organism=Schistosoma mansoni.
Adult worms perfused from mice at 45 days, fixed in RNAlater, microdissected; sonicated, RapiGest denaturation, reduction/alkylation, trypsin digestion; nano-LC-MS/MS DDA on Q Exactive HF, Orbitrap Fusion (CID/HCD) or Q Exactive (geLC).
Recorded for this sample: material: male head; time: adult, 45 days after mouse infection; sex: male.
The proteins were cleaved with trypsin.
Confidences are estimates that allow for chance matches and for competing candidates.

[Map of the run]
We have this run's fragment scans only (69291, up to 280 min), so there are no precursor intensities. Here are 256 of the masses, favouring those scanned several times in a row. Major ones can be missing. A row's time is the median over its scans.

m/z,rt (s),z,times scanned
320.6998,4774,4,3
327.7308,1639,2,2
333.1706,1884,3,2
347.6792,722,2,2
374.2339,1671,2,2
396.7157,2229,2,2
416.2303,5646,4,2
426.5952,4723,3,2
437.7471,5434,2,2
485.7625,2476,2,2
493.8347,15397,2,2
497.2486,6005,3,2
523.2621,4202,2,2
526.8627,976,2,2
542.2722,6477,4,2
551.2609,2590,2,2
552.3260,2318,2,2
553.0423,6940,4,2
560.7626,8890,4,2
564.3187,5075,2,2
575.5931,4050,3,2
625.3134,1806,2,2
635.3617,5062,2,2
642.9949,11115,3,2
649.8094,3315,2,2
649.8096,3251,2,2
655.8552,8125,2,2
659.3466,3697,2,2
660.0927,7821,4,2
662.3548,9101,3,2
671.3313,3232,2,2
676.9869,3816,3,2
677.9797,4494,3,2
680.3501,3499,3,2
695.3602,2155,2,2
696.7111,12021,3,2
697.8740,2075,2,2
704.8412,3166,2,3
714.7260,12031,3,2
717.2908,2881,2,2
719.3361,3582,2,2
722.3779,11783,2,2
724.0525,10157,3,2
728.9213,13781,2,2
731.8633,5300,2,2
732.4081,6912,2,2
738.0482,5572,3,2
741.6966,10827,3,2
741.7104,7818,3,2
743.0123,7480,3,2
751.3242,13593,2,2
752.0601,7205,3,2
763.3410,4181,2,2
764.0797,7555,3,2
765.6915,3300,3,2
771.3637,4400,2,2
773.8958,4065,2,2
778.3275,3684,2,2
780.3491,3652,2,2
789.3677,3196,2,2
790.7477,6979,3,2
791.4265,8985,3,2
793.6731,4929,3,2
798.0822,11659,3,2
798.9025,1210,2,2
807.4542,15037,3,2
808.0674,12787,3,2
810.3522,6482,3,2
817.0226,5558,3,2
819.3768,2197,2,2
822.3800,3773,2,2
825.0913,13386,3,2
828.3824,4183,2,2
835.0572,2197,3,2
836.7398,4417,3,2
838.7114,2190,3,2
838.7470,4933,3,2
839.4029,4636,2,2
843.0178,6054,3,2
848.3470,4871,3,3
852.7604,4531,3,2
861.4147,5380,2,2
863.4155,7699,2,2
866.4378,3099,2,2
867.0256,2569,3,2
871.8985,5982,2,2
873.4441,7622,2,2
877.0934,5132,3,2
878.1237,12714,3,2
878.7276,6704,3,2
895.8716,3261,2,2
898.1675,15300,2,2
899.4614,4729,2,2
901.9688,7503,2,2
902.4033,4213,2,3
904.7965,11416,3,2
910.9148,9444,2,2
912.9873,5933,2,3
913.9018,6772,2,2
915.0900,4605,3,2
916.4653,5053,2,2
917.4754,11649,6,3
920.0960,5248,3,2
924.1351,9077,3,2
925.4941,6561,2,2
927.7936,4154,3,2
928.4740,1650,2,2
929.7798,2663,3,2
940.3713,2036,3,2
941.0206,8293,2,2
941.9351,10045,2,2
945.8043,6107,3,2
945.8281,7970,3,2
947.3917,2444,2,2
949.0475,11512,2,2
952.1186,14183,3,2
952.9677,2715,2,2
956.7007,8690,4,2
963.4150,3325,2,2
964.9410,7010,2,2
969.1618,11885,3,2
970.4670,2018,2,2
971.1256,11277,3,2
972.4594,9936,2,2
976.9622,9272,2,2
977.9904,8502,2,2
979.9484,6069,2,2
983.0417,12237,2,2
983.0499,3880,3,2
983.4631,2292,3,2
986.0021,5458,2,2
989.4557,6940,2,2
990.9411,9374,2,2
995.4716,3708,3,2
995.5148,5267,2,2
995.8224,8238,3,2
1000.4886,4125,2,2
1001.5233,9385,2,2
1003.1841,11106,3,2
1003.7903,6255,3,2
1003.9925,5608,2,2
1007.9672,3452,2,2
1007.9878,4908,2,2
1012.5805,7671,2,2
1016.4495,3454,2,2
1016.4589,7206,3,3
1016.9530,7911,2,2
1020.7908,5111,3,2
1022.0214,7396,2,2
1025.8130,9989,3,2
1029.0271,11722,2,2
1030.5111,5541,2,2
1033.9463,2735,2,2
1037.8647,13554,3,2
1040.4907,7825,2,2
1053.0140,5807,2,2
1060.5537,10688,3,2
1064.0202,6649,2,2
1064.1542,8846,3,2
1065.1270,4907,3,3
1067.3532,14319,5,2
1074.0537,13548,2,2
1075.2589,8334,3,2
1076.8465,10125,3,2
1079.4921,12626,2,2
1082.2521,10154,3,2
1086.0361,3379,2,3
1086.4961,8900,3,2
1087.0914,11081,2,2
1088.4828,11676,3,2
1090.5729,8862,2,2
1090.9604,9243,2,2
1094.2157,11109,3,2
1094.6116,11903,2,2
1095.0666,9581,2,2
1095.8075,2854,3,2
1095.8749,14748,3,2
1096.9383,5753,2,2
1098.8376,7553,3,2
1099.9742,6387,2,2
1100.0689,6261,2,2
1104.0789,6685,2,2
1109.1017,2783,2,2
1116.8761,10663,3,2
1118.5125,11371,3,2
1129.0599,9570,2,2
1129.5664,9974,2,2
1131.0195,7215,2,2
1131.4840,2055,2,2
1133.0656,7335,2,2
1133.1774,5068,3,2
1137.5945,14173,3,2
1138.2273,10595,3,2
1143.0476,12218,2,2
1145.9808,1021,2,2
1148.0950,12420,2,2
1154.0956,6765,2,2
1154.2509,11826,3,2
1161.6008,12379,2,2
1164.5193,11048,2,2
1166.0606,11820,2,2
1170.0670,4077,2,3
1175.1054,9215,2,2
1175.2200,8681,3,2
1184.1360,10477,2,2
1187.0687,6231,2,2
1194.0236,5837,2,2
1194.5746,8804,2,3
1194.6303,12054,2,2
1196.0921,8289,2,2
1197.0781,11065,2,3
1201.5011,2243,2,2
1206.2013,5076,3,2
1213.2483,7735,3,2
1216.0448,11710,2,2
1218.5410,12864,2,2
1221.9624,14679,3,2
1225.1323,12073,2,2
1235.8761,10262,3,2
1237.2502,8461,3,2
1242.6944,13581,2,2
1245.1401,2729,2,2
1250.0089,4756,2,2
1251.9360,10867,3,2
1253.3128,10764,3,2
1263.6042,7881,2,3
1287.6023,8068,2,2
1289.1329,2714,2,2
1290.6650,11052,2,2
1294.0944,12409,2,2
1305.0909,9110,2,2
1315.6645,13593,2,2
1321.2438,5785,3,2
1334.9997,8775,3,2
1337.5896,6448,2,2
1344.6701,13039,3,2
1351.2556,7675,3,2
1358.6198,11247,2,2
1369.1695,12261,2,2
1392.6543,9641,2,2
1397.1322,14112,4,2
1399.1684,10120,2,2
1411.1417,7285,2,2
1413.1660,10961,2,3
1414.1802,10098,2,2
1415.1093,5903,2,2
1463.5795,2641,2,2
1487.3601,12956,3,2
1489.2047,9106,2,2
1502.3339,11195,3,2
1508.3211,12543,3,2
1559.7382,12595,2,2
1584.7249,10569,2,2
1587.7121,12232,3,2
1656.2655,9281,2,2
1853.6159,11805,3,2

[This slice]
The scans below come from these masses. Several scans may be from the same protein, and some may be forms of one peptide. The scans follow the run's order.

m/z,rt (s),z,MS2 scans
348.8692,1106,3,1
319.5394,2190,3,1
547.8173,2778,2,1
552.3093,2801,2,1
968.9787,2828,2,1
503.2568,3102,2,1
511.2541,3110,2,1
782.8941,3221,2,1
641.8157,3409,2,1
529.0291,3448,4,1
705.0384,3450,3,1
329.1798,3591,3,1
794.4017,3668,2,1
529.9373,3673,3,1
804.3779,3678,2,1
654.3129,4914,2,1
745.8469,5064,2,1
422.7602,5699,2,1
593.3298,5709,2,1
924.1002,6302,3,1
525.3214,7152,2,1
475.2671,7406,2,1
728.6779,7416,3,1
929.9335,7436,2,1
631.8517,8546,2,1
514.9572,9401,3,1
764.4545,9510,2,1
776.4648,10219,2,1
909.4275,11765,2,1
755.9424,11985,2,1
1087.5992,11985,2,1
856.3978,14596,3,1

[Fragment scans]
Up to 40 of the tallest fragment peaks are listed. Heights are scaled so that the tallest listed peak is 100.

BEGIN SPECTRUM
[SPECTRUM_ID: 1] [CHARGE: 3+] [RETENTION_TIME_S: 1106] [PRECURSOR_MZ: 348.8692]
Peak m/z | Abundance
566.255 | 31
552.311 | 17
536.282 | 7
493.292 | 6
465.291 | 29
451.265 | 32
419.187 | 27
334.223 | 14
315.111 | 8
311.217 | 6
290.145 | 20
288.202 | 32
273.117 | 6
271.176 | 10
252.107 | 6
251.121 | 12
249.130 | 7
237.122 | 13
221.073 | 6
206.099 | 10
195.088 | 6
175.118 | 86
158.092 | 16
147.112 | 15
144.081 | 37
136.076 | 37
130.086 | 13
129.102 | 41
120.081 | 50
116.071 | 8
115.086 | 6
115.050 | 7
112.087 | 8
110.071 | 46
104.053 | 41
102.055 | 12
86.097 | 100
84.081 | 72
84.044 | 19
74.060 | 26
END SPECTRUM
Fragment matches: y1 +R at 175.118 | y2 +L at 288.202 | y3 +Y at 451.265 | y4 +T at 552.311 | b5 at 493.292 | y1-NH3 at 158.092 | y2-NH3 at 271.176 | a5 at 465.291 | internal GG at 115.050 | internal HG at 195.088 | internal HGG at 252.107 | Imm-T at 74.060 | Imm-K-NH3 at 84.081 | Imm-L/I at 86.097 | Imm-H at 110.071 | Imm-R-NH3 at 112.087 | Imm-Y at 136.076
Interpretation: KHGGITYLR
Certainty: very high
Could also be: none
From: glutamine--tRNA ligase (A0A5K4FFE7)

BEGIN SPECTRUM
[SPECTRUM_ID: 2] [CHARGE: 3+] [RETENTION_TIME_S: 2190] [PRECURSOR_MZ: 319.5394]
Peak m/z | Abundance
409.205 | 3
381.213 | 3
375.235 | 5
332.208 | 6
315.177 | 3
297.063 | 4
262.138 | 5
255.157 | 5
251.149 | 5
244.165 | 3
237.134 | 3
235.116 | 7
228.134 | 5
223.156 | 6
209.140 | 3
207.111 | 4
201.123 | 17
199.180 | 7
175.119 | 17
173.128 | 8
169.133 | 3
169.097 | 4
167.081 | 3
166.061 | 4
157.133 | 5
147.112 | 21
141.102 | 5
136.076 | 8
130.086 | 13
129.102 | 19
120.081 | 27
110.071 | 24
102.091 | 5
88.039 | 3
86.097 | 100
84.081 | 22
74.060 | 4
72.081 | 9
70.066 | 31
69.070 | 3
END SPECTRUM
Fragment matches: y1 +K at 147.112 | y1(2+) at 74.060 | b2 +HV at 237.134 | y1-H2O at 129.102 | y1-NH3 at 130.086 | b3-H2O at 332.208 | a2 at 209.140 | internal HL-CO at 223.156 | internal HL at 251.149 | Imm-P at 70.066 | Imm-V at 72.081 | Imm-K-NH3 at 84.081 | Imm-L/I at 86.097 | Imm-H at 110.071
Interpretation: HVLLPHLK
Certainty: low
Could also be: none
From: Elongator complex protein 3 (G4M0F5), if the peptide is right

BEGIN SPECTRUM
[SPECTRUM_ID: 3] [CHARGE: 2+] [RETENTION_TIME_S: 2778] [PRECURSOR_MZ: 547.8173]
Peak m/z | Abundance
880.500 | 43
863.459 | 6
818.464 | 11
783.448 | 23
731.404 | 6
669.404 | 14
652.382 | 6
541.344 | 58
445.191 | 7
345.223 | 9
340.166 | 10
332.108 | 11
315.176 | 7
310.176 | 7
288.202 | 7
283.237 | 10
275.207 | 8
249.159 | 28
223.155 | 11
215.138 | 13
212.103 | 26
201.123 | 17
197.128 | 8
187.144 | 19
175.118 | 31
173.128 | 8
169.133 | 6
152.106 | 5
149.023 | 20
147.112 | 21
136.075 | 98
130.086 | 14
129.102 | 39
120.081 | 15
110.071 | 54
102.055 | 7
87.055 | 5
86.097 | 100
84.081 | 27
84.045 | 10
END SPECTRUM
Fragment matches: y1 +R at 175.118 | y2 +L at 288.202 | y3 +G at 345.223 | y5 +PV at 541.344 | y6 +Q at 669.404 | y7 +N at 783.448 | y8 +P at 880.500 | b2 +LT at 215.138 | y6-NH3 at 652.382 | b2-H2O at 197.128 | a2 at 187.144 | internal PN at 212.103 | Imm-Q-NH3 at 84.045 | Imm-L/I at 86.097 | Imm-N at 87.055
Interpretation: LTPNQPVGLR
Certainty: very high
Could also be: none
From: glutamine--tRNA ligase (A0A5K4FFE7)

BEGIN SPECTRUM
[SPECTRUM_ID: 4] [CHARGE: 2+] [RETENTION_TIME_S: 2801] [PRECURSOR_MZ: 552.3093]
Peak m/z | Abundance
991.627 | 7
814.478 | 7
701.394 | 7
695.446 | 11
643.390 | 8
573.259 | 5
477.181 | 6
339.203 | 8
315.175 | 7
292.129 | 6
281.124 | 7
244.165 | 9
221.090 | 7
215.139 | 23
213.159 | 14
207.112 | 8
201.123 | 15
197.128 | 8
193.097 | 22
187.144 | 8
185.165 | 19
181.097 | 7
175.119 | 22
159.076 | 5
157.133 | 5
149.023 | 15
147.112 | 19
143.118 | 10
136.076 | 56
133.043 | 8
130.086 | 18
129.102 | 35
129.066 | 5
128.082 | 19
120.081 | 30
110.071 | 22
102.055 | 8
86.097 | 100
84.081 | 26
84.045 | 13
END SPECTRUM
Fragment matches: y1 +K at 147.112 | y1-H2O at 129.102 | y1-NH3 at 130.086 | a1 at 102.055 | a2 at 215.139 | Imm-E-H2O at 84.045 | Imm-K-NH3 at 84.081 | Imm-L/I at 86.097 | Imm-H at 110.071 | Imm-Y at 136.076
Interpretation: ELLSHTYIK
Certainty: low
Could also be: none
From: non-specific serine/threonine protein kinase (G4LW63), if the peptide is right

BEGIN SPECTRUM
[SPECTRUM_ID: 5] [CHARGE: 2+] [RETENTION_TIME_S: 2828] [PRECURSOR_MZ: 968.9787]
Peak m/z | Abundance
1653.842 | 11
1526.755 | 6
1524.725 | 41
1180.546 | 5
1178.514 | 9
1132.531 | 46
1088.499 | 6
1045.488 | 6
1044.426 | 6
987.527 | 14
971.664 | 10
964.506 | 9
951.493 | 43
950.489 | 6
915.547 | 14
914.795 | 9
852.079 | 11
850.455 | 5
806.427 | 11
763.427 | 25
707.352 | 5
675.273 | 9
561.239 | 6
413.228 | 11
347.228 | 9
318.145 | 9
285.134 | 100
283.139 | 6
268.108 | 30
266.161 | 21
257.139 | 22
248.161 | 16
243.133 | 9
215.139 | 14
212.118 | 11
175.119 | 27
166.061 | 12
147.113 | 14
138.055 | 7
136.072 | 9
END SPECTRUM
Fragment matches: y1 +K at 147.113 | y2 +T at 248.161 | y3 +V at 347.228 | y7 at 763.427 | y8 +S at 850.455 | y9 +N at 964.506 | y14 at 1524.725 | b2 +FH at 285.134 | b3 +K at 413.228 | a2 at 257.139 | internal PGY at 318.145 | internal PGENYN at 675.273
Interpretation: FHKPGENYNSPGYVVTK
Certainty: very high
Could also be: none
From: glutamine--tRNA ligase (A0A5K4FFE7)

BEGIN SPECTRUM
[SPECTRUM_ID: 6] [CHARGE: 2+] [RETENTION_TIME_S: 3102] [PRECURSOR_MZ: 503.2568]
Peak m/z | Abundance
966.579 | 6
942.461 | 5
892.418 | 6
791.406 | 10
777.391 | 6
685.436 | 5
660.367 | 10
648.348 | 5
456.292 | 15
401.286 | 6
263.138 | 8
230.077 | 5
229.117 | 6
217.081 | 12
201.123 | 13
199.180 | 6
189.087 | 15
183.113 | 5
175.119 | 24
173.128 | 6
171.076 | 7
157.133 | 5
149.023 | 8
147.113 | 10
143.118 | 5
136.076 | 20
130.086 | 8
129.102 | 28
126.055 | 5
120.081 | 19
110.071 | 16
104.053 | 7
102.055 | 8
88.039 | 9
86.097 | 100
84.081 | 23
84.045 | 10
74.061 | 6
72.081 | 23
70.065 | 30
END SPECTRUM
Fragment matches: y1 +R at 175.119 | y6 at 648.348 | y7 +E at 777.391 | y8 +D at 892.418 | b2 +ID at 229.117 | a2 at 201.123 | Imm-T at 74.061 | Imm-E-H2O at 84.045 | Imm-L/I at 86.097 | Imm-D at 88.039 | Imm-E at 102.055 | Imm-M at 104.053
Interpretation: IDEGMATLR
Certainty: very high
Could also be: none
From: glutamine--tRNA ligase (A0A5K4FFE7)

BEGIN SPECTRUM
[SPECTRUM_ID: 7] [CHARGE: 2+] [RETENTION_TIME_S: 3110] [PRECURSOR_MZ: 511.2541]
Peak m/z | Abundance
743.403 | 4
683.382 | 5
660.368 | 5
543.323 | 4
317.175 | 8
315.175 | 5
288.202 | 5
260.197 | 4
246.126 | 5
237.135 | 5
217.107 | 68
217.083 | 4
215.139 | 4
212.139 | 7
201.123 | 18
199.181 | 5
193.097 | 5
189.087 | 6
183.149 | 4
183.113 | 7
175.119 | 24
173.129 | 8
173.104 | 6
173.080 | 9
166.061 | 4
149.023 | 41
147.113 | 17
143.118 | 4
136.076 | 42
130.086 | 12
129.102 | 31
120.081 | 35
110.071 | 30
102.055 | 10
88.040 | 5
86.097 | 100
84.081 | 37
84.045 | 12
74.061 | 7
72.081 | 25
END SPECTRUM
Fragment matches: y1 +R at 175.119 | y2 +L at 288.202 | y5-CH4SO at 543.323 | a2 at 201.123 | Imm-T at 74.061 | Imm-E-H2O at 84.045 | Imm-L/I at 86.097 | Imm-D at 88.040 | Imm-E at 102.055
Interpretation: IDEGM[Oxidation]ATLR
Certainty: high
Could also be: none
From: glutamine--tRNA ligase (A0A5K4FFE7)

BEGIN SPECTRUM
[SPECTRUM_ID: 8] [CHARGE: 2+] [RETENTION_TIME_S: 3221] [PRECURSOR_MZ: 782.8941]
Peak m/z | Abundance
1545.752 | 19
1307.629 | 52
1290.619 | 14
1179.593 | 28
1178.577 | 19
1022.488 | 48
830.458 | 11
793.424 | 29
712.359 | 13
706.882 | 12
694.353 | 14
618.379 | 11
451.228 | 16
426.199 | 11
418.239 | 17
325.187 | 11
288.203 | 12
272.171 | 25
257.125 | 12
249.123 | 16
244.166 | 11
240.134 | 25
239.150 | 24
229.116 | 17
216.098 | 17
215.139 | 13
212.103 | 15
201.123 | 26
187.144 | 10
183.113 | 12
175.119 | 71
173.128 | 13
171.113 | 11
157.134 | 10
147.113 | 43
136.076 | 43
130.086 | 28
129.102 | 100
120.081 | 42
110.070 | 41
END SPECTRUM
Fragment matches: y1 +R at 175.119 | y4 +TAA at 418.239 | y6 +FE at 694.353 | y7 +V at 793.424 | y9 +ND at 1022.488 | y11 +GV at 1178.577 | y12 +E at 1307.629 | y12-NH3 at 1290.619 | b2-H2O at 239.150 | b2-NH3 at 240.134 | b4-NH3 at 426.199 | Imm-F at 120.081
Interpretation: QKEGVNDVFETAAR via the M+1 peak
Certainty: very high
Could also be: none
From: Putative rho GTPase (G4VAJ6)

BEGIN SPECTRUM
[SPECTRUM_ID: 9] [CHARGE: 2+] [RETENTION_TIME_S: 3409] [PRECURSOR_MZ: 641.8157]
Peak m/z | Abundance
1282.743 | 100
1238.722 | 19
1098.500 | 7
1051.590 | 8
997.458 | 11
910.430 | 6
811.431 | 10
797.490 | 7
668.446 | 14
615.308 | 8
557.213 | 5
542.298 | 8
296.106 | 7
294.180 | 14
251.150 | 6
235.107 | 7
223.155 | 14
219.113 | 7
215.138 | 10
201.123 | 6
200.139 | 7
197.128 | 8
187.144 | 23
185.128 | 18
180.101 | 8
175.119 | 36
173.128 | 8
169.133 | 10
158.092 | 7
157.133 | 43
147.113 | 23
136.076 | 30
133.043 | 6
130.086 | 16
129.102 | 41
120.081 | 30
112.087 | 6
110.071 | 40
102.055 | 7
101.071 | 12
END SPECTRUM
Fragment matches: y1 +K at 147.113 | y2 +F at 294.180 | y4 +TF at 542.298 | y7 +C[Carbamidomethyl]AH at 910.430 | y8 +S at 997.458 | y9 +T at 1098.500 | b2 +AL at 185.128 | y1-H2O at 129.102 | y1-NH3 at 130.086 | a2 at 157.133 | Imm-H at 110.071 | Imm-F at 120.081 | Imm-C(cam) at 133.043
Interpretation: ALTSC[Carbamidomethyl]AHTFFK
Certainty: very high
Could also be: none
From: NADH dehydrogenase [ubiquinone] 1 alpha subcomplex subunit 8 (G4VIB9)
Probably co-isolated: TIRDEPVILAR, 2+, precursor 641.88. Ions: y1 at 175.119 | b2 at 215.138 | b5 at 615.308 | y6 at 668.446 | y7 at 797.490 | b7 at 811.431

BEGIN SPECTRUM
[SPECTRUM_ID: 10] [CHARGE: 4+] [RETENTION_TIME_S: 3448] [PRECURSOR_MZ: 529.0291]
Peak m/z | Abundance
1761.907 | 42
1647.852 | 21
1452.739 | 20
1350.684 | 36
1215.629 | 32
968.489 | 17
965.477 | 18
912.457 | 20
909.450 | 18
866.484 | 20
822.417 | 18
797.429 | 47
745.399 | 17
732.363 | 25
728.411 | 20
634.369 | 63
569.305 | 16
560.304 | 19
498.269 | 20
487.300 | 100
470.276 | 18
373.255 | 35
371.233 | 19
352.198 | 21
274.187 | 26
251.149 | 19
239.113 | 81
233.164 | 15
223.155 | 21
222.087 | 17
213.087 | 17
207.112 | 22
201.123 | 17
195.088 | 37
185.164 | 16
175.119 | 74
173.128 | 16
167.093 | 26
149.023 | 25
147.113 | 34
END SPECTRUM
Fragment matches: y1 +R at 175.119 | y2 +V at 274.187 | y3 +V at 373.255 | y4 +N at 487.300 | y5 +F at 634.369 | y6 +Y at 797.429 | y7 +D at 912.457 | y9(2+) +KP at 569.305 | y13 at 1647.852 | y14 +N at 1761.907 | b2 +TH at 239.113 | b3 +L at 352.198 | y4-NH3 at 470.276 | y9-H2O(2+) at 560.304 | internal PD at 213.087 | internal HL-CO at 223.155 | internal HL at 251.149
Interpretation: THLNQERPKPDYFNVVR
Certainty: very high
Could also be: none
From: NADH dehydrogenase [ubiquinone] 1 alpha subcomplex subunit 8 (G4VIB9)

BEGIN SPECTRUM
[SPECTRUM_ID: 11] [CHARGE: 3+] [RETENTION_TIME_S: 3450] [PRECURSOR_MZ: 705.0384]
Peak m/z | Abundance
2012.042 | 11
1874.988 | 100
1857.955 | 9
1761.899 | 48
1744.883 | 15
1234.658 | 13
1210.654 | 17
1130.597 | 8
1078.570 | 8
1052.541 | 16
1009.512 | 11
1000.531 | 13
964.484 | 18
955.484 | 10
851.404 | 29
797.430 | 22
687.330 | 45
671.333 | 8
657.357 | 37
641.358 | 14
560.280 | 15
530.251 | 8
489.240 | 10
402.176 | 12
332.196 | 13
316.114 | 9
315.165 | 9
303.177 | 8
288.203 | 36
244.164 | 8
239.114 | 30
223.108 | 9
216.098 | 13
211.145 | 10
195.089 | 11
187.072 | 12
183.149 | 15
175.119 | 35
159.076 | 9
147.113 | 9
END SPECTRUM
The same neutral mass as scan 10, at another charge and at about the same time. Shared peaks include scan 10's b2, y1, y6 and y14.
Fragment matches: y1 +R at 175.119 | y6 at 797.430 | y8 +PD at 1009.512 | y10 +PK at 1234.658 | y14 at 1761.899 | y15 +L at 1874.988 | y16 +H at 2012.042 | b2 +TH at 239.114 | y14-NH3 at 1744.883 | y15-NH3 at 1857.955
Interpretation: THLNQERPKPDYFNVVR
Certainty: high
Could also be: none
From: NADH dehydrogenase [ubiquinone] 1 alpha subcomplex subunit 8 (G4VIB9)

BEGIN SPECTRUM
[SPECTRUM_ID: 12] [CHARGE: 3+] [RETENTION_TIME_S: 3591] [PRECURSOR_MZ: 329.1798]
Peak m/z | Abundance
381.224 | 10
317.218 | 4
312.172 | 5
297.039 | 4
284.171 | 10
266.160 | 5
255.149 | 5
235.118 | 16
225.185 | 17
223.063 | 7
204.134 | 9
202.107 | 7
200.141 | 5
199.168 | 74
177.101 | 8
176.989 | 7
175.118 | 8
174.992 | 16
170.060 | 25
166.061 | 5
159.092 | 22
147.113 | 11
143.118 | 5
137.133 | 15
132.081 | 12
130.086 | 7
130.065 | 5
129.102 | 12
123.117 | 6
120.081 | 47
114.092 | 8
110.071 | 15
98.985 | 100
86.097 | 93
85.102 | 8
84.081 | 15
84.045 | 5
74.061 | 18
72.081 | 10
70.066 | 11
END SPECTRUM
Fragment matches: y1 +K at 147.113 | y1(2+) at 74.061 | y2 +H at 284.171 | y3 +P at 381.224 | y1-H2O at 129.102 | y1-NH3 at 130.086 | y2-H2O at 266.160 | Imm-P at 70.066 | Imm-K-NH3 at 84.081 | Imm-L/I at 86.097 | Imm-H at 110.071 | Imm-F at 120.081 | Imm-W at 159.092
Interpretation: WLGFTPHK
Certainty: high
Could also be: none
From: glutamine--tRNA ligase (A0A5K4FFE7)

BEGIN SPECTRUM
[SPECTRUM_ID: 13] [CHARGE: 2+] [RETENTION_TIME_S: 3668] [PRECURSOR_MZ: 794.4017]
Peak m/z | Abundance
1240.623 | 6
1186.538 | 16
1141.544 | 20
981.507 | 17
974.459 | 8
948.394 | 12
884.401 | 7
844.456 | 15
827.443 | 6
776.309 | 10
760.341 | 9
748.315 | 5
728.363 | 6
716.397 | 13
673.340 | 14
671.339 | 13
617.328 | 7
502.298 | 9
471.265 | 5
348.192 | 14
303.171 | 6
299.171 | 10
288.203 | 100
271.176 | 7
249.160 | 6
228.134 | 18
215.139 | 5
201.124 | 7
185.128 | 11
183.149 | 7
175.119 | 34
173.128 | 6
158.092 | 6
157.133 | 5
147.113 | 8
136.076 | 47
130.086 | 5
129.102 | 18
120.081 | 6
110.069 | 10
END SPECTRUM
Fragment matches: y1 +R at 175.119 | y2 +I at 288.203 | y6 at 716.397 | y7 +Q at 844.456 | y8 +H at 981.507 | y9 +C[Carbamidomethyl] at 1141.544 | y10 +V at 1240.623 | b2 +LA at 185.128 | b3 +Y at 348.192 | y1-NH3 at 158.092 | y2-NH3 at 271.176 | a2 at 157.133 | internal QAV at 299.171 | Imm-H at 110.069 | Imm-Y at 136.076
Interpretation: LAYVC[Carbamidomethyl]HQAVEEIR
Certainty: very high
Could also be: none
From: glutamine--tRNA ligase (A0A5K4FFE7)

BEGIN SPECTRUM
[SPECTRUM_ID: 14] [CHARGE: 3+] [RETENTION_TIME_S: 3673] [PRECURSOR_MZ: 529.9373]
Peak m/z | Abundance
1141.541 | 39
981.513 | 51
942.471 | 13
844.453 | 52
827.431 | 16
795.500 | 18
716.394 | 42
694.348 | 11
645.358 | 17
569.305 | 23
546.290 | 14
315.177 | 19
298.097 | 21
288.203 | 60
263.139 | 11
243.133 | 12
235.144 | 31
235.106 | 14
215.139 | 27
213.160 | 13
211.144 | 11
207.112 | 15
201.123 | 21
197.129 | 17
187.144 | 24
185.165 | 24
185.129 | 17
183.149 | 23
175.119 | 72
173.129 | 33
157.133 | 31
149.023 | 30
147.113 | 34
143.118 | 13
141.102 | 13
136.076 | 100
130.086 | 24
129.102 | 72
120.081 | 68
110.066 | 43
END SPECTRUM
Same neutral mass as scan 13, in a different charge state and at about the same time. Shared peaks include that scan's b2, y1, y2, y6, y7, y8 and y9.
Fragment matches: y1 +R at 175.119 | y2 +I at 288.203 | y4 +EE at 546.290 | y5 +V at 645.358 | y6 +A at 716.394 | y7 +Q at 844.453 | y8 +H at 981.513 | y9 +C[Carbamidomethyl] at 1141.541 | b2 +LA at 185.129 | y7-NH3 at 827.431 | a2 at 157.133 | internal AY-CO at 207.112 | internal EI-CO at 215.139 | internal AY at 235.106 | internal YV-CO at 235.144 | internal EI at 243.133 | internal YV at 263.139 | internal C[Carbamidomethyl]H at 298.097 | Imm-Y at 136.076
Interpretation: LAYVC[Carbamidomethyl]HQAVEEIR
Certainty: very high
Could also be: none
From: glutamine--tRNA ligase (A0A5K4FFE7)

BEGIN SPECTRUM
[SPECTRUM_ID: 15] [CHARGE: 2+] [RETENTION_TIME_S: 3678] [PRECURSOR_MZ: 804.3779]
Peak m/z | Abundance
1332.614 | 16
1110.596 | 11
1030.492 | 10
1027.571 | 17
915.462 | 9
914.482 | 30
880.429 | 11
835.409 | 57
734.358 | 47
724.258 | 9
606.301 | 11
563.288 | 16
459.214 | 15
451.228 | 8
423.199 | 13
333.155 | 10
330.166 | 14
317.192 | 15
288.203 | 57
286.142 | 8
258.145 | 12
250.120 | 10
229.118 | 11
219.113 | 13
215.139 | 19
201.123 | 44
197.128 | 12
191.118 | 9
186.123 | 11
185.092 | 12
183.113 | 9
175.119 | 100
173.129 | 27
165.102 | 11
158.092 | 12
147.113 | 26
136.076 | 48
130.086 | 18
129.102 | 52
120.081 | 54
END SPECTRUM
Fragment matches: y1 +R at 175.119 | y9 at 1030.492 | y12 +NST at 1332.614 | y1-NH3 at 158.092 | Imm-F at 120.081 | Imm-Y at 136.076
Interpretation: FQNSTGSSSFYVQR
Certainty: low
Could also be: none
From: SUN domain-containing protein (A0A5K4F203), if the peptide is right

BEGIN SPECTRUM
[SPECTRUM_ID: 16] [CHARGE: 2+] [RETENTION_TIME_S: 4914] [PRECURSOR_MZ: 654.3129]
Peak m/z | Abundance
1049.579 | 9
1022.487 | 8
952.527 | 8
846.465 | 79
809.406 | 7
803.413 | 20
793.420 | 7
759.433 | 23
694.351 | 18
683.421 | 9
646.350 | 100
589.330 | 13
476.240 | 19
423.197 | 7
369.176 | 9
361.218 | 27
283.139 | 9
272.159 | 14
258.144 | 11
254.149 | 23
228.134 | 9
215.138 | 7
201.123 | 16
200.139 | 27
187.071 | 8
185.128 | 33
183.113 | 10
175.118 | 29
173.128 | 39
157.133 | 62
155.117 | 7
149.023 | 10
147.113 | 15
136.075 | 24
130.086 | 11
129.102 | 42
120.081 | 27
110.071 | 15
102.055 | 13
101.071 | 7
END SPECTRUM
Fragment matches: y1 +R at 175.118 | y6 at 694.351 | y7 +V at 793.420 | y9 +ND at 1022.487 | b2 +EG at 187.071 | a1 at 102.055 | a3 at 258.144 | Imm-F at 120.081
Interpretation: EGVNDVFETAAR
Certainty: high
Could also be: none
From: Putative rho GTPase (G4VAJ6)

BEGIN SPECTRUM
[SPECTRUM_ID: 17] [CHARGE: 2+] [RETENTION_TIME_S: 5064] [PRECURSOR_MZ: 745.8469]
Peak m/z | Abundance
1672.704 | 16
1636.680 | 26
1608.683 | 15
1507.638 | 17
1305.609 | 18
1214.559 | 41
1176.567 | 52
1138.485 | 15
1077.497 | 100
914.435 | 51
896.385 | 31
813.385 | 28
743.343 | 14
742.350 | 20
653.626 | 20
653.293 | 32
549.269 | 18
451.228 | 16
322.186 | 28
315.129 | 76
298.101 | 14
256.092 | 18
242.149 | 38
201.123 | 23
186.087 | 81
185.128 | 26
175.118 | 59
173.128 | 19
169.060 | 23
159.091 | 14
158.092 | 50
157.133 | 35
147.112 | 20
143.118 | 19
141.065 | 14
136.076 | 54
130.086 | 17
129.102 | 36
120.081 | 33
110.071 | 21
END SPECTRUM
Fragment matches: y1 +R at 175.118 | y3 +FE at 451.228 | y5 +YQ at 742.350 | y6 +A at 813.385 | y7 +T at 914.435 | y8 +Y at 1077.497 | y9 +V at 1176.567 | y10 +E at 1305.609 | b2 +NA at 186.087 | b3 +E at 315.129 | b2-NH3 at 169.060 | b3-NH3 at 298.101 | a2 at 158.092 | Imm-F at 120.081 | Imm-Y at 136.076
Interpretation: NAEVYTAYQFER
Certainty: very high
Could also be: none
From: glutamine--tRNA ligase (A0A5K4FFE7)

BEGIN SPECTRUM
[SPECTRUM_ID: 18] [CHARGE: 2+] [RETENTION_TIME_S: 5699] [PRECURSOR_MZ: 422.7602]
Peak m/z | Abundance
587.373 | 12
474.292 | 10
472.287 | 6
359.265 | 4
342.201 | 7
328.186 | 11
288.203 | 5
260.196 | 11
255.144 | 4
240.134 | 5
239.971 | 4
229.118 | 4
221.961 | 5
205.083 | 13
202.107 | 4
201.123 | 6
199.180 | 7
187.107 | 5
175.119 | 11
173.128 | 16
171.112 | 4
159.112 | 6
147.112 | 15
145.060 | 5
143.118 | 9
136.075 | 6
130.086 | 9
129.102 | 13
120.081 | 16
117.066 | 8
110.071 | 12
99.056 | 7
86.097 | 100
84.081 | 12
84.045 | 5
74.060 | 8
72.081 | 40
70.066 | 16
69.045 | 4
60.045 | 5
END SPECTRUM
Fragment matches: y1 +K at 147.112 | y2 +I at 260.196 | y3 +V at 359.265 | y4 +D at 474.292 | y5 +L at 587.373 | b2 +GS at 145.060 | y1-H2O at 129.102 | y1-NH3 at 130.086 | b3-H2O at 240.134 | a2 at 117.066 | internal SL-CO at 173.128 | internal SL at 201.123 | internal LD at 229.118 | internal LDV at 328.186 | internal LLD at 342.201 | Imm-S at 60.045 | Imm-V at 72.081 | Imm-K-NH3 at 84.081 | Imm-L/I at 86.097
Interpretation: GSLLDVIK
Certainty: very high
Could also be: none
From: non-specific serine/threonine protein kinase (G4LW63)

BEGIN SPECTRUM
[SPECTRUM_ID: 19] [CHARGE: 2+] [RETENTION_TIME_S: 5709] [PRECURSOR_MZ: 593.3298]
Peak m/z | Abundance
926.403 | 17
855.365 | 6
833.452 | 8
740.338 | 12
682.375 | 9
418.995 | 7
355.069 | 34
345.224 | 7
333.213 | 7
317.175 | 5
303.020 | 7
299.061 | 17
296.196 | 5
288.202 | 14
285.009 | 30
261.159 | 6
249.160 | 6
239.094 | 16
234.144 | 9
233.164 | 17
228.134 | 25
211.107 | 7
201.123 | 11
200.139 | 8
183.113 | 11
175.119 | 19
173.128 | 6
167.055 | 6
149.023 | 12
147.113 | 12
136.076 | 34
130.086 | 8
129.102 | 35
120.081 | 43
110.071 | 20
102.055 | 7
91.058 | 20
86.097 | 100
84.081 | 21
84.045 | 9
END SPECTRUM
Fragment matches: y1 +K at 147.113 | y2 +S at 234.144 | y3 +V at 333.213 | y6 +YSV at 682.375 | b2 +LN at 228.134 | y1-H2O at 129.102 | y1-NH3 at 130.086 | b2-NH3 at 211.107 | a2 at 200.139 | Imm-K-NH3 at 84.081 | Imm-L/I at 86.097 | Imm-Y at 136.076
Interpretation: LNLYYSVVSK
Certainty: very high
Could also be: none
From: glutamine--tRNA ligase (A0A5K4FFE7)

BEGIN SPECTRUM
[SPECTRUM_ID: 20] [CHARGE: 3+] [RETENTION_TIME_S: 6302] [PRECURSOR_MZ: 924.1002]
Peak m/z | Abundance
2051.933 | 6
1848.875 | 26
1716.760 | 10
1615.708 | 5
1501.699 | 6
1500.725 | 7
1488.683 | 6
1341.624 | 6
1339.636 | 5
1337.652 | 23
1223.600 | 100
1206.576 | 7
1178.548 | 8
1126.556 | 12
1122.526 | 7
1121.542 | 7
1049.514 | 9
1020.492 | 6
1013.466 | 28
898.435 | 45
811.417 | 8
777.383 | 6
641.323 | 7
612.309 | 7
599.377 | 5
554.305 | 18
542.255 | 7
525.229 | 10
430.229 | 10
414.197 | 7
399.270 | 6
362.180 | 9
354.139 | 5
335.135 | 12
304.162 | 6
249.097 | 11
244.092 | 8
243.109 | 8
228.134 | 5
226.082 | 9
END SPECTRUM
Fragment matches: y2 +ER at 304.162 | y4 +HI at 554.305 | y6 +QE at 811.417 | y7 +S at 898.435 | y8 +D at 1013.466 | y9 +L at 1126.556 | y10 +P at 1223.600 | y10(2+) at 612.309 | y11 +N at 1337.652 | y12 +Y at 1500.725 | y13 +D at 1615.708 | y14 +T at 1716.760 | b4 at 414.197 | b5 +Q at 542.255 | b6 +V at 641.323 | y10-NH3 at 1206.576 | b5-NH3 at 525.229 | internal EN-H2O at 226.082 | internal QV at 228.134 | internal NQ at 243.109 | internal EN at 244.092
Interpretation: VAENQVVDAGATDYNPLDSQEHIER
Certainty: very high
Could also be: none
From: Ragulator complex protein LAMTOR1 (A0A5K4EXE4)

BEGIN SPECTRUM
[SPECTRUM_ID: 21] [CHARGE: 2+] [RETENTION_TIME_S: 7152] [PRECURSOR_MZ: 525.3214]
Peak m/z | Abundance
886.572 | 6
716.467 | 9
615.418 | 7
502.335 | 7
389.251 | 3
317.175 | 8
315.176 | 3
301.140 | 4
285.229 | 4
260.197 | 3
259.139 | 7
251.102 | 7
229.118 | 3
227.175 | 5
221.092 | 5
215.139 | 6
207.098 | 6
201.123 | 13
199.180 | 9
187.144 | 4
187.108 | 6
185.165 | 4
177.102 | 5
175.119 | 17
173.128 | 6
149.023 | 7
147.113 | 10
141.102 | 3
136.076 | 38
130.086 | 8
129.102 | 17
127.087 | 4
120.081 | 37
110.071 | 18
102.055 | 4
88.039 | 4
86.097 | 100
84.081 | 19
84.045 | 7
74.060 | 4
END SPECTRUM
Fragment matches: y1 +R at 175.119 | y3 +LT at 389.251 | y4 +I at 502.335 | y5 +L at 615.418 | y6 +T at 716.467 | y8 +GL at 886.572 | b2 +YG at 221.092 | y2-NH3 at 259.139 | internal LT-CO at 187.144 | internal LI-CO at 199.180 | internal LT at 215.139 | internal LI at 227.175 | Imm-T at 74.060 | Imm-L/I at 86.097 | Imm-Y at 136.076
Interpretation: YGLTLILTR
Certainty: very high
Could also be: none
From: 30S ribosomal protein S21 (A0A5K4F9G8)

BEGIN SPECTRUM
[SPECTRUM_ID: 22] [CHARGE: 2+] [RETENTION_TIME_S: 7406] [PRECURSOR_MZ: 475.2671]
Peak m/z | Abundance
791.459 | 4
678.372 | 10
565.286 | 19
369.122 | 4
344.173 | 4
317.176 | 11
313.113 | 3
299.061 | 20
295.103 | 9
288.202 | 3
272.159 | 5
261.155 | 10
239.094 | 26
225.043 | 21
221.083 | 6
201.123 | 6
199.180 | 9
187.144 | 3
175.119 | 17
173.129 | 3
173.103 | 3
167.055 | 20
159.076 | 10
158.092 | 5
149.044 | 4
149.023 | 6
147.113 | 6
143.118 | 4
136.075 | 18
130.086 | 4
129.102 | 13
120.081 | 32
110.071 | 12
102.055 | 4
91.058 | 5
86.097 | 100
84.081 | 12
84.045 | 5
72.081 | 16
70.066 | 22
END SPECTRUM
Fragment matches: y1 +R at 175.119 | y4 +GFW at 565.286 | y5 +L at 678.372 | y6 +L at 791.459 | b2 +SA at 159.076 | b3 +L at 272.159 | y1-NH3 at 158.092 | y2-NH3 at 344.173 | Imm-L/I at 86.097 | Imm-F at 120.081
Interpretation: SALLGFWR
Certainty: very high
Could also be: none
From: Putative 4.1 G protein (G4VFT3)

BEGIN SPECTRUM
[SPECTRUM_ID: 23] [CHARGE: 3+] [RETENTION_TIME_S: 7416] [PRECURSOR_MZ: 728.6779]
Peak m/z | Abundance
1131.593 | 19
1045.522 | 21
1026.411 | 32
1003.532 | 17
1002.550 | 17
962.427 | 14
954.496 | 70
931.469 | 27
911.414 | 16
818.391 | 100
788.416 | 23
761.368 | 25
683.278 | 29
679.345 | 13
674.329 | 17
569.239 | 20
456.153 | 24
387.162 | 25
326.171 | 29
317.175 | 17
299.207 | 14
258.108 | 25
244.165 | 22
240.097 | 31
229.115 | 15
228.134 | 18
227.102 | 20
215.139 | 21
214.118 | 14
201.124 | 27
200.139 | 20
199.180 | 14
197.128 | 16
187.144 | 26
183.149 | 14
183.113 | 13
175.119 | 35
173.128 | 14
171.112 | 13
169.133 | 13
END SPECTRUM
Fragment matches: y1 +R at 175.119 | y6 at 674.329 | y7 +S at 761.368 | y8 +G at 818.391 | y9 +L at 931.469 | y10 +N at 1045.522 | b3 +[Acetyl]-M[Oxidation]HE at 456.153 | b4 +I at 569.239 | b5 +N at 683.278 | b8 +IDD at 1026.411
Interpretation: [Acetyl]-M[Oxidation]HEINIDDINLGSGFSHAR
Certainty: very high
Could also be: none
From: WD_REPEATS_REGION domain-containing protein (A0A5K4EZK6)

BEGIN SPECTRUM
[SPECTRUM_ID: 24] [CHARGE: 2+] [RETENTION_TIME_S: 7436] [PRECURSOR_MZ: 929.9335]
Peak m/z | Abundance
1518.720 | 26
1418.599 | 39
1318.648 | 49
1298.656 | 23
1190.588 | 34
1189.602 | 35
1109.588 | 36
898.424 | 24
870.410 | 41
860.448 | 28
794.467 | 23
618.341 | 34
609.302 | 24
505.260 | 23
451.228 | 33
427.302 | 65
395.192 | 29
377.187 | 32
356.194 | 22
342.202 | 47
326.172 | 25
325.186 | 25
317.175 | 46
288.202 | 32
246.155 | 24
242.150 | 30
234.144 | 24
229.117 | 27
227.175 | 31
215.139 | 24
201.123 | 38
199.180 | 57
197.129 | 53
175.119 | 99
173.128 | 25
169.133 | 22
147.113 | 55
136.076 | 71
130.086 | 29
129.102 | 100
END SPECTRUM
Fragment matches: y1 +R at 175.119 | y2 +A at 246.155 | y5 +AYE at 609.302 | y7 +NF at 870.410 | y12 at 1418.599 | b2 +LI at 227.175 | b3 +D at 342.202 | a2 at 199.180 | Imm-Y at 136.076
Interpretation: LIDVSNSEMNFAYEAR
Certainty: high
Could also be: none
From: Fe2OG dioxygenase domain-containing protein (A0A5K4FFP2)

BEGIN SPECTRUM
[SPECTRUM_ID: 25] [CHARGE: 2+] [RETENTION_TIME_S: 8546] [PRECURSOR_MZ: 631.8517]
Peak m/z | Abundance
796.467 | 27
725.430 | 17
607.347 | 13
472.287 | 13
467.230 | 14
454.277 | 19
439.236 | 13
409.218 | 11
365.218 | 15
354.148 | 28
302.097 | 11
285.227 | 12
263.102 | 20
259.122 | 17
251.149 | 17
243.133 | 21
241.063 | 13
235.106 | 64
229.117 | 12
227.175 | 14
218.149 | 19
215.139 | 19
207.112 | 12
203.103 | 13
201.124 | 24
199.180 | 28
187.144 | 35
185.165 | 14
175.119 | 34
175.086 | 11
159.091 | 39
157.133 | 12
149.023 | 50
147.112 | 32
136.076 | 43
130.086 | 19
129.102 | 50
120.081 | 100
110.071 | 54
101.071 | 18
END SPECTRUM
Fragment matches: y1 +K at 147.112 | y4 +HLG at 454.277 | y7 +ASI at 725.430 | y8 +A at 796.467 | b2 +C[Pyro-carbamidomethyl]P at 241.063 | b3 +L at 354.148 | b4 +L at 467.230 | y1-H2O at 129.102 | y1-NH3 at 130.086 | a4 at 439.236 | internal ASIH at 409.218 | Imm-H at 110.071
Interpretation: C[Pyro-carbamidomethyl]PLLAASIHLGK
Certainty: moderate
Could also be: none
From: NADH dehydrogenase [ubiquinone] 1 alpha subcomplex subunit 8 (G4VIB9), if the peptide is right

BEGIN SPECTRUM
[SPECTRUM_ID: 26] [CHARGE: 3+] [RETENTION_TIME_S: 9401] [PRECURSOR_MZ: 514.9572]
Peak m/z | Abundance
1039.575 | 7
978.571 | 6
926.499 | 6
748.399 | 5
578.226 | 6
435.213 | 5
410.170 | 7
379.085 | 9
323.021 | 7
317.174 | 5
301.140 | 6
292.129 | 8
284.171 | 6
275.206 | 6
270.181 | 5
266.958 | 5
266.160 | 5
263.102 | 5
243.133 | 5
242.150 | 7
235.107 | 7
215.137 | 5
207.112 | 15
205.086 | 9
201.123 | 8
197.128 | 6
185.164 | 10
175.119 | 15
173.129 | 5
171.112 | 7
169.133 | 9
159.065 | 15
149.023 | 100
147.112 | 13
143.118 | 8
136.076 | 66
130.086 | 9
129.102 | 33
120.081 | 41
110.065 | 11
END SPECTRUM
Fragment matches: y1 +K at 147.112 | y2 +K at 275.206 | y7 at 926.499 | y8 +I at 1039.575 | b2 +YA at 235.107 | b3 +G at 292.129 | y1-H2O at 129.102 | y1-NH3 at 130.086 | a2 at 207.112 | internal AGL at 242.150 | internal GLV at 270.181 | internal FFD at 410.170 | Imm-F at 120.081 | Imm-Y at 136.076
Interpretation: YAGLVIEFFDLKK
Certainty: very high
Could also be: none
From: glutamine--tRNA ligase (A0A5K4FFE7)

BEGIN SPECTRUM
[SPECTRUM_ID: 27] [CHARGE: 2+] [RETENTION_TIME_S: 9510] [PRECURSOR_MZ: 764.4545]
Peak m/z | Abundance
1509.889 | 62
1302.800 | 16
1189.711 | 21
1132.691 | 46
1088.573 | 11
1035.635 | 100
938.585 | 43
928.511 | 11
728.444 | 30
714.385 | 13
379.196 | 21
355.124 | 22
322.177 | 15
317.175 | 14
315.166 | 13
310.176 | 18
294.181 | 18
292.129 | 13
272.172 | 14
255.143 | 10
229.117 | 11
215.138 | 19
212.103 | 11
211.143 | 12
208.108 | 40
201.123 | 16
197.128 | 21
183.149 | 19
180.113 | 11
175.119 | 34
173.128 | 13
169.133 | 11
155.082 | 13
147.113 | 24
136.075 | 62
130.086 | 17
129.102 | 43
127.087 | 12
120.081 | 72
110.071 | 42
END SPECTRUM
Fragment matches: y1 +R at 175.119 | y2 +P at 272.172 | y6 at 728.444 | y8 +PL at 938.585 | y9 +P at 1035.635 | y10 +P at 1132.691 | y11 +G at 1189.711 | y12 +L at 1302.800 | y2-NH3 at 255.143 | b2-H2O at 208.108 | b3-NH3 at 322.177 | b4-NH3 at 379.196 | internal GP-CO at 127.087 | internal GP at 155.082 | internal PV-CO at 169.133 | internal PL-CO at 183.149 | internal PV at 197.128 | internal PL at 211.143 | Imm-F at 120.081
Interpretation: QPLGPPPLPVFLPR
Certainty: very high
Could also be: none
From: Ragulator complex protein LAMTOR1 (A0A5K4EXE4)

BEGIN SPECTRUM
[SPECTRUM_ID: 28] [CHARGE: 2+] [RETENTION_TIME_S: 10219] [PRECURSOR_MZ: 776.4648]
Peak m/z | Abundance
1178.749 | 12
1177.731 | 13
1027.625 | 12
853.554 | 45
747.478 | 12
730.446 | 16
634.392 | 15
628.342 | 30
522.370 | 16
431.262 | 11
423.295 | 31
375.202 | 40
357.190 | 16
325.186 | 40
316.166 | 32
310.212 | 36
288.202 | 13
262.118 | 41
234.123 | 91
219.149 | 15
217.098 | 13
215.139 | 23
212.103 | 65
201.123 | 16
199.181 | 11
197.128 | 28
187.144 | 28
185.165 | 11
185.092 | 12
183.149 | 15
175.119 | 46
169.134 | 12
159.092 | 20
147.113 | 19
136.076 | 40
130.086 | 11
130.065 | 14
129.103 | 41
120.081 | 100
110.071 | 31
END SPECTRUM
Fragment matches: y1 +K at 147.113 | y4 +VAN at 431.262 | y8 at 853.554 | y11 +PNI at 1177.731 | b2 +NF at 262.118 | b3 +L at 375.202 | y1-H2O at 129.103 | y1-NH3 at 130.086 | b3-H2O at 357.190 | a2 at 234.123 | internal IPV at 310.212 | internal LPN at 325.186 | internal IPVI at 423.295 | internal PNIPVI at 634.392 | Imm-F at 120.081
Interpretation: NFLPNIPVILVANK
Certainty: high
Could also be: none
From: Putative rho GTPase (G4VAJ6)

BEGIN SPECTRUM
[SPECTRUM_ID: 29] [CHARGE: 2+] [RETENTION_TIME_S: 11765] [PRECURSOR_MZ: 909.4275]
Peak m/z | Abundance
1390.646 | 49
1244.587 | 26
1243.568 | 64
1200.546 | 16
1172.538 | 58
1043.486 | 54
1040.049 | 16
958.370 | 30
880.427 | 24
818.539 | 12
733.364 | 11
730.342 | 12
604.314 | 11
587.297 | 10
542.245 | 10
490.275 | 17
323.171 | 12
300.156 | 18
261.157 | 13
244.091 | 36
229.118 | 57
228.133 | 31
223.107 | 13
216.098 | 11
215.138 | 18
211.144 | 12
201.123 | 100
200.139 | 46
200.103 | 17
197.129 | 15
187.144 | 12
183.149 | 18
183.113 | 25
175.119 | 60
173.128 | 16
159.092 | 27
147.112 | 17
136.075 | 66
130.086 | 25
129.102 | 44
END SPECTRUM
Fragment matches: y1 +R at 175.119 | y4 +PAF at 490.275 | y5 +N at 604.314 | y6 +E at 733.364 | y7 +F at 880.427 | y8 +Y at 1043.486 | y9 +E at 1172.538 | y10 +A at 1243.568 | y11 +F at 1390.646 | b2 +DL at 229.118 | b3 +A at 300.156 | y5-NH3 at 587.297 | a2 at 201.123 | internal AQ at 200.103 | internal EN-CO at 216.098 | internal EN at 244.091 | Imm-Y at 136.075
Interpretation: DLAQFAEYFENPAFR
Certainty: very high
Could also be: none
From: Elongator complex protein 3 (G4M0F5)

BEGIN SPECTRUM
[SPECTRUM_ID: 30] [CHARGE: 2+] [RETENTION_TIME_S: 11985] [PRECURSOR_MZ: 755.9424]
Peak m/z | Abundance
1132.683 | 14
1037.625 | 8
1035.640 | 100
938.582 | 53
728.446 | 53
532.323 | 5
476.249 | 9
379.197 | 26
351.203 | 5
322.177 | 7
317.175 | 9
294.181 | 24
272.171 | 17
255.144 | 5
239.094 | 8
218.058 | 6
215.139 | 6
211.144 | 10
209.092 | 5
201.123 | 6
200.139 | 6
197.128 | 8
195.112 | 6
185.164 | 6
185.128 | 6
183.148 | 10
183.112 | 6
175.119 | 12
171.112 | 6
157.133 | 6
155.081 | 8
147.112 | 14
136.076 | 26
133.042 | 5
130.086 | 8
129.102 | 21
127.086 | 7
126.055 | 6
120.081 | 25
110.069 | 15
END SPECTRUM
Compared with scan 27, this peptide measures about 17.02 Da lighter. Recurring here: that scan's y1, y2, y6, y8, y9 and y10.
Fragment matches: y1 +R at 175.119 | y2 +P at 272.171 | y4 +FL at 532.323 | y6 +PV at 728.446 | y8 +PL at 938.582 | y9 +P at 1035.640 | y10 +P at 1132.683 | b2 +[Gln->pyro-Glu]-QP at 209.092 | b3 +L at 322.177 | b4 +G at 379.197 | b5 +P at 476.249 | y2-NH3 at 255.144 | a3 at 294.181 | a4 at 351.203 | internal GP-CO at 127.086 | internal GP at 155.081 | internal LG at 171.112 | internal PL-CO at 183.148 | internal PP at 195.112 | internal PV at 197.128 | internal PL at 211.144 | Imm-F at 120.081
Interpretation: [Gln->pyro-Glu]-QPLGPPPLPVFLPR
Certainty: very high
Could also be: none
From: Ragulator complex protein LAMTOR1 (A0A5K4EXE4)

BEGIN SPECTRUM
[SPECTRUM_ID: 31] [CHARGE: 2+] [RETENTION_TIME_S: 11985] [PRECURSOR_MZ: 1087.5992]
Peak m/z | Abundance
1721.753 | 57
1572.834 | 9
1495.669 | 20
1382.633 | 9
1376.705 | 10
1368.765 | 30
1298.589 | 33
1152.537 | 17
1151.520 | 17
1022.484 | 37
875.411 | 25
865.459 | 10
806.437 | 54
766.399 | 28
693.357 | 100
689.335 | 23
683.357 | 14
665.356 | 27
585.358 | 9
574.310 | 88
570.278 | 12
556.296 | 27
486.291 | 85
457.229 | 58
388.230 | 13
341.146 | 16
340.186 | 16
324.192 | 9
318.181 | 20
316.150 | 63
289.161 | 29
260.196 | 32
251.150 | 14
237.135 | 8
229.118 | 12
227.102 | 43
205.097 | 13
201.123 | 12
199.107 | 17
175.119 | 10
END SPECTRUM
Fragment matches: y2 +LK at 260.196 | y4 +PE at 486.291 | y5 +V at 585.358 | y12 at 1368.765 | b2 +[Acetyl]-VS at 229.118 | b4 +LD at 457.229 | b5 +V at 556.296 | b6 +H at 693.357 | b7 +L at 806.437 | b3-H2O at 324.192 | a2 at 201.123 | a6 at 665.356 | internal SLD at 316.150 | internal PEL at 340.186 | internal PTIEE at 570.278 | internal PTIEEL at 683.357
Interpretation: [Acetyl]-VSLDVHLPTIEELTVPELK
Certainty: high
Could also be: none
From: NADH dehydrogenase [ubiquinone] 1 alpha subcomplex subunit 8 (G4VIB9)
Probably co-isolated: FGIAPENM[Oxidation]FEFWDWVGGR, 2+, precursor 1087.50. Ions: y1 at 175.119 | b2 at 205.097 | y3 at 289.161 | b3 at 318.181 | y4 at 388.230 | y5 at 574.310 | y6 at 689.335 | y7 at 875.411 | y8 at 1022.484 | y9 at 1151.520 | y10 at 1298.589

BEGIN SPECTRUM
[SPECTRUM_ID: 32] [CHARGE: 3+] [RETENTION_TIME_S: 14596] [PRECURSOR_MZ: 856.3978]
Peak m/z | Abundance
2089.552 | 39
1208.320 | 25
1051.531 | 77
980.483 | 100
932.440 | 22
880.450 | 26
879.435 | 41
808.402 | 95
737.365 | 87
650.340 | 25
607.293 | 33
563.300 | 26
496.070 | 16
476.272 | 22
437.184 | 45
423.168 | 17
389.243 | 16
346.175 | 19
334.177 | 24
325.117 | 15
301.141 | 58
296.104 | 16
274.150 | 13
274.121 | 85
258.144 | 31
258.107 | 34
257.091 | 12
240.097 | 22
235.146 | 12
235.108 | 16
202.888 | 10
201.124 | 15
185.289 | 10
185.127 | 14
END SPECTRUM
Fragment matches: -
Interpretation: unassigned
Seems to contain ions of: LC[Carbamidomethyl]YVALDFEQEM[Oxidation]ATAASSSSLEK, 3+, precursor 856.06. Ions: b2 at 274.121 | b3 at 437.184 | y4 at 476.272 | y5 at 563.300 | b5 at 607.293 | y6 at 650.340 | y7 at 737.365 | y8 at 808.402 | y10 at 980.483 | y11 at 1051.531

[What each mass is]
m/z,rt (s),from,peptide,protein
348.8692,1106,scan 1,KHGGITYLR,glutamine--tRNA ligase (A0A5K4FFE7)
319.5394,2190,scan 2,HVLLPHLK (uncertain),"Elongator complex protein 3 (G4M0F5), if the peptide is right"
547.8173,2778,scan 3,LTPNQPVGLR,glutamine--tRNA ligase (A0A5K4FFE7)
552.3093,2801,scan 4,ELLSHTYIK (uncertain),"non-specific serine/threonine protein kinase (G4LW63), if the peptide is right"
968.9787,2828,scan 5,FHKPGENYNSPGYVVTK,glutamine--tRNA ligase (A0A5K4FFE7)
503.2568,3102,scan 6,IDEGMATLR,glutamine--tRNA ligase (A0A5K4FFE7)
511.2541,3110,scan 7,IDEGM[Oxidation]ATLR,glutamine--tRNA ligase (A0A5K4FFE7)
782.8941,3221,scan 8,QKEGVNDVFETAAR via the M+1 peak,Putative rho GTPase (G4VAJ6)
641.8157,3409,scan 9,ALTSC[Carbamidomethyl]AHTFFK,NADH dehydrogenase [ubiquinone] 1 alpha subcomplex subunit 8 (G4VIB9)
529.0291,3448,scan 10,THLNQERPKPDYFNVVR,NADH dehydrogenase [ubiquinone] 1 alpha subcomplex subunit 8 (G4VIB9)
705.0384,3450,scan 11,THLNQERPKPDYFNVVR,NADH dehydrogenase [ubiquinone] 1 alpha subcomplex subunit 8 (G4VIB9)
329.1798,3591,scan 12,WLGFTPHK,glutamine--tRNA ligase (A0A5K4FFE7)
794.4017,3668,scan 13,LAYVC[Carbamidomethyl]HQAVEEIR,glutamine--tRNA ligase (A0A5K4FFE7)
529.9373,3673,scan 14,LAYVC[Carbamidomethyl]HQAVEEIR,glutamine--tRNA ligase (A0A5K4FFE7)
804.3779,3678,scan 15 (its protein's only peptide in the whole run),FQNSTGSSSFYVQR (uncertain),"SUN domain-containing protein (A0A5K4F203), if the peptide is right (rests on one peptide)"
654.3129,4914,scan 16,EGVNDVFETAAR,Putative rho GTPase (G4VAJ6)
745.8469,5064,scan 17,NAEVYTAYQFER,glutamine--tRNA ligase (A0A5K4FFE7)
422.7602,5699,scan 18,GSLLDVIK,non-specific serine/threonine protein kinase (G4LW63)
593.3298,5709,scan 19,LNLYYSVVSK,glutamine--tRNA ligase (A0A5K4FFE7)
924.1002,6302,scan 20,VAENQVVDAGATDYNPLDSQEHIER,Ragulator complex protein LAMTOR1 (A0A5K4EXE4)
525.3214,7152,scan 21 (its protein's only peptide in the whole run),YGLTLILTR,30S ribosomal protein S21 (A0A5K4F9G8) (rests on one peptide)
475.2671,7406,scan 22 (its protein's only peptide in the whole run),SALLGFWR,Putative 4.1 G protein (G4VFT3) (rests on one peptide)
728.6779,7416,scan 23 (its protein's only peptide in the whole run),[Acetyl]-M[Oxidation]HEINIDDINLGSGFSHAR,WD_REPEATS_REGION domain-containing protein (A0A5K4EZK6) (rests on one peptide)
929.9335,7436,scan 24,LIDVSNSEMNFAYEAR,Fe2OG dioxygenase domain-containing protein (A0A5K4FFP2)
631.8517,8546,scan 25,C[Pyro-carbamidomethyl]PLLAASIHLGK (uncertain),"NADH dehydrogenase [ubiquinone] 1 alpha subcomplex subunit 8 (G4VIB9), if the peptide is right"
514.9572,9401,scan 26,YAGLVIEFFDLKK,glutamine--tRNA ligase (A0A5K4FFE7)
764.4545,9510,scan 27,QPLGPPPLPVFLPR,Ragulator complex protein LAMTOR1 (A0A5K4EXE4)
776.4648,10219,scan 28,NFLPNIPVILVANK,Putative rho GTPase (G4VAJ6)
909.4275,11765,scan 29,DLAQFAEYFENPAFR,Elongator complex protein 3 (G4M0F5)
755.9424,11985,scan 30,[Gln->pyro-Glu]-QPLGPPPLPVFLPR,Ragulator complex protein LAMTOR1 (A0A5K4EXE4)
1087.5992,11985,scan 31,[Acetyl]-VSLDVHLPTIEELTVPELK,NADH dehydrogenase [ubiquinone] 1 alpha subcomplex subunit 8 (G4VIB9)
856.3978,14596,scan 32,unassigned,-

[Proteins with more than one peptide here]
- Scans 1, 3, 5, 6, 7, 12, 13, 14, 17, 19 and 26: 9 peptides of glutamine--tRNA ligase (A0A5K4FFE7). These scans cover residues 16-32, 78-86, 109-116, 139-151, 180-188, 272-281, 419-441 and 520-531 of its 562 residues.
- Scans 8, 16 and 28: 3 peptides of Putative rho GTPase (G4VAJ6). These scans cover residues 106-119 and 164-177 of its 192 residues.
- Scans 9, 10, 11 and 31: 3 peptides of NADH dehydrogenase [ubiquinone] 1 alpha subcomplex subunit 8 (G4VIB9). These scans cover residues 2-20, 63-73 and 116-132 of its 178 residues. Scan 25 may belong here too.
- Scans 20, 27 and 30: 2 peptides of Ragulator complex protein LAMTOR1 (A0A5K4EXE4). These scans cover residues 67-91 and 102-115 of its 166 residues.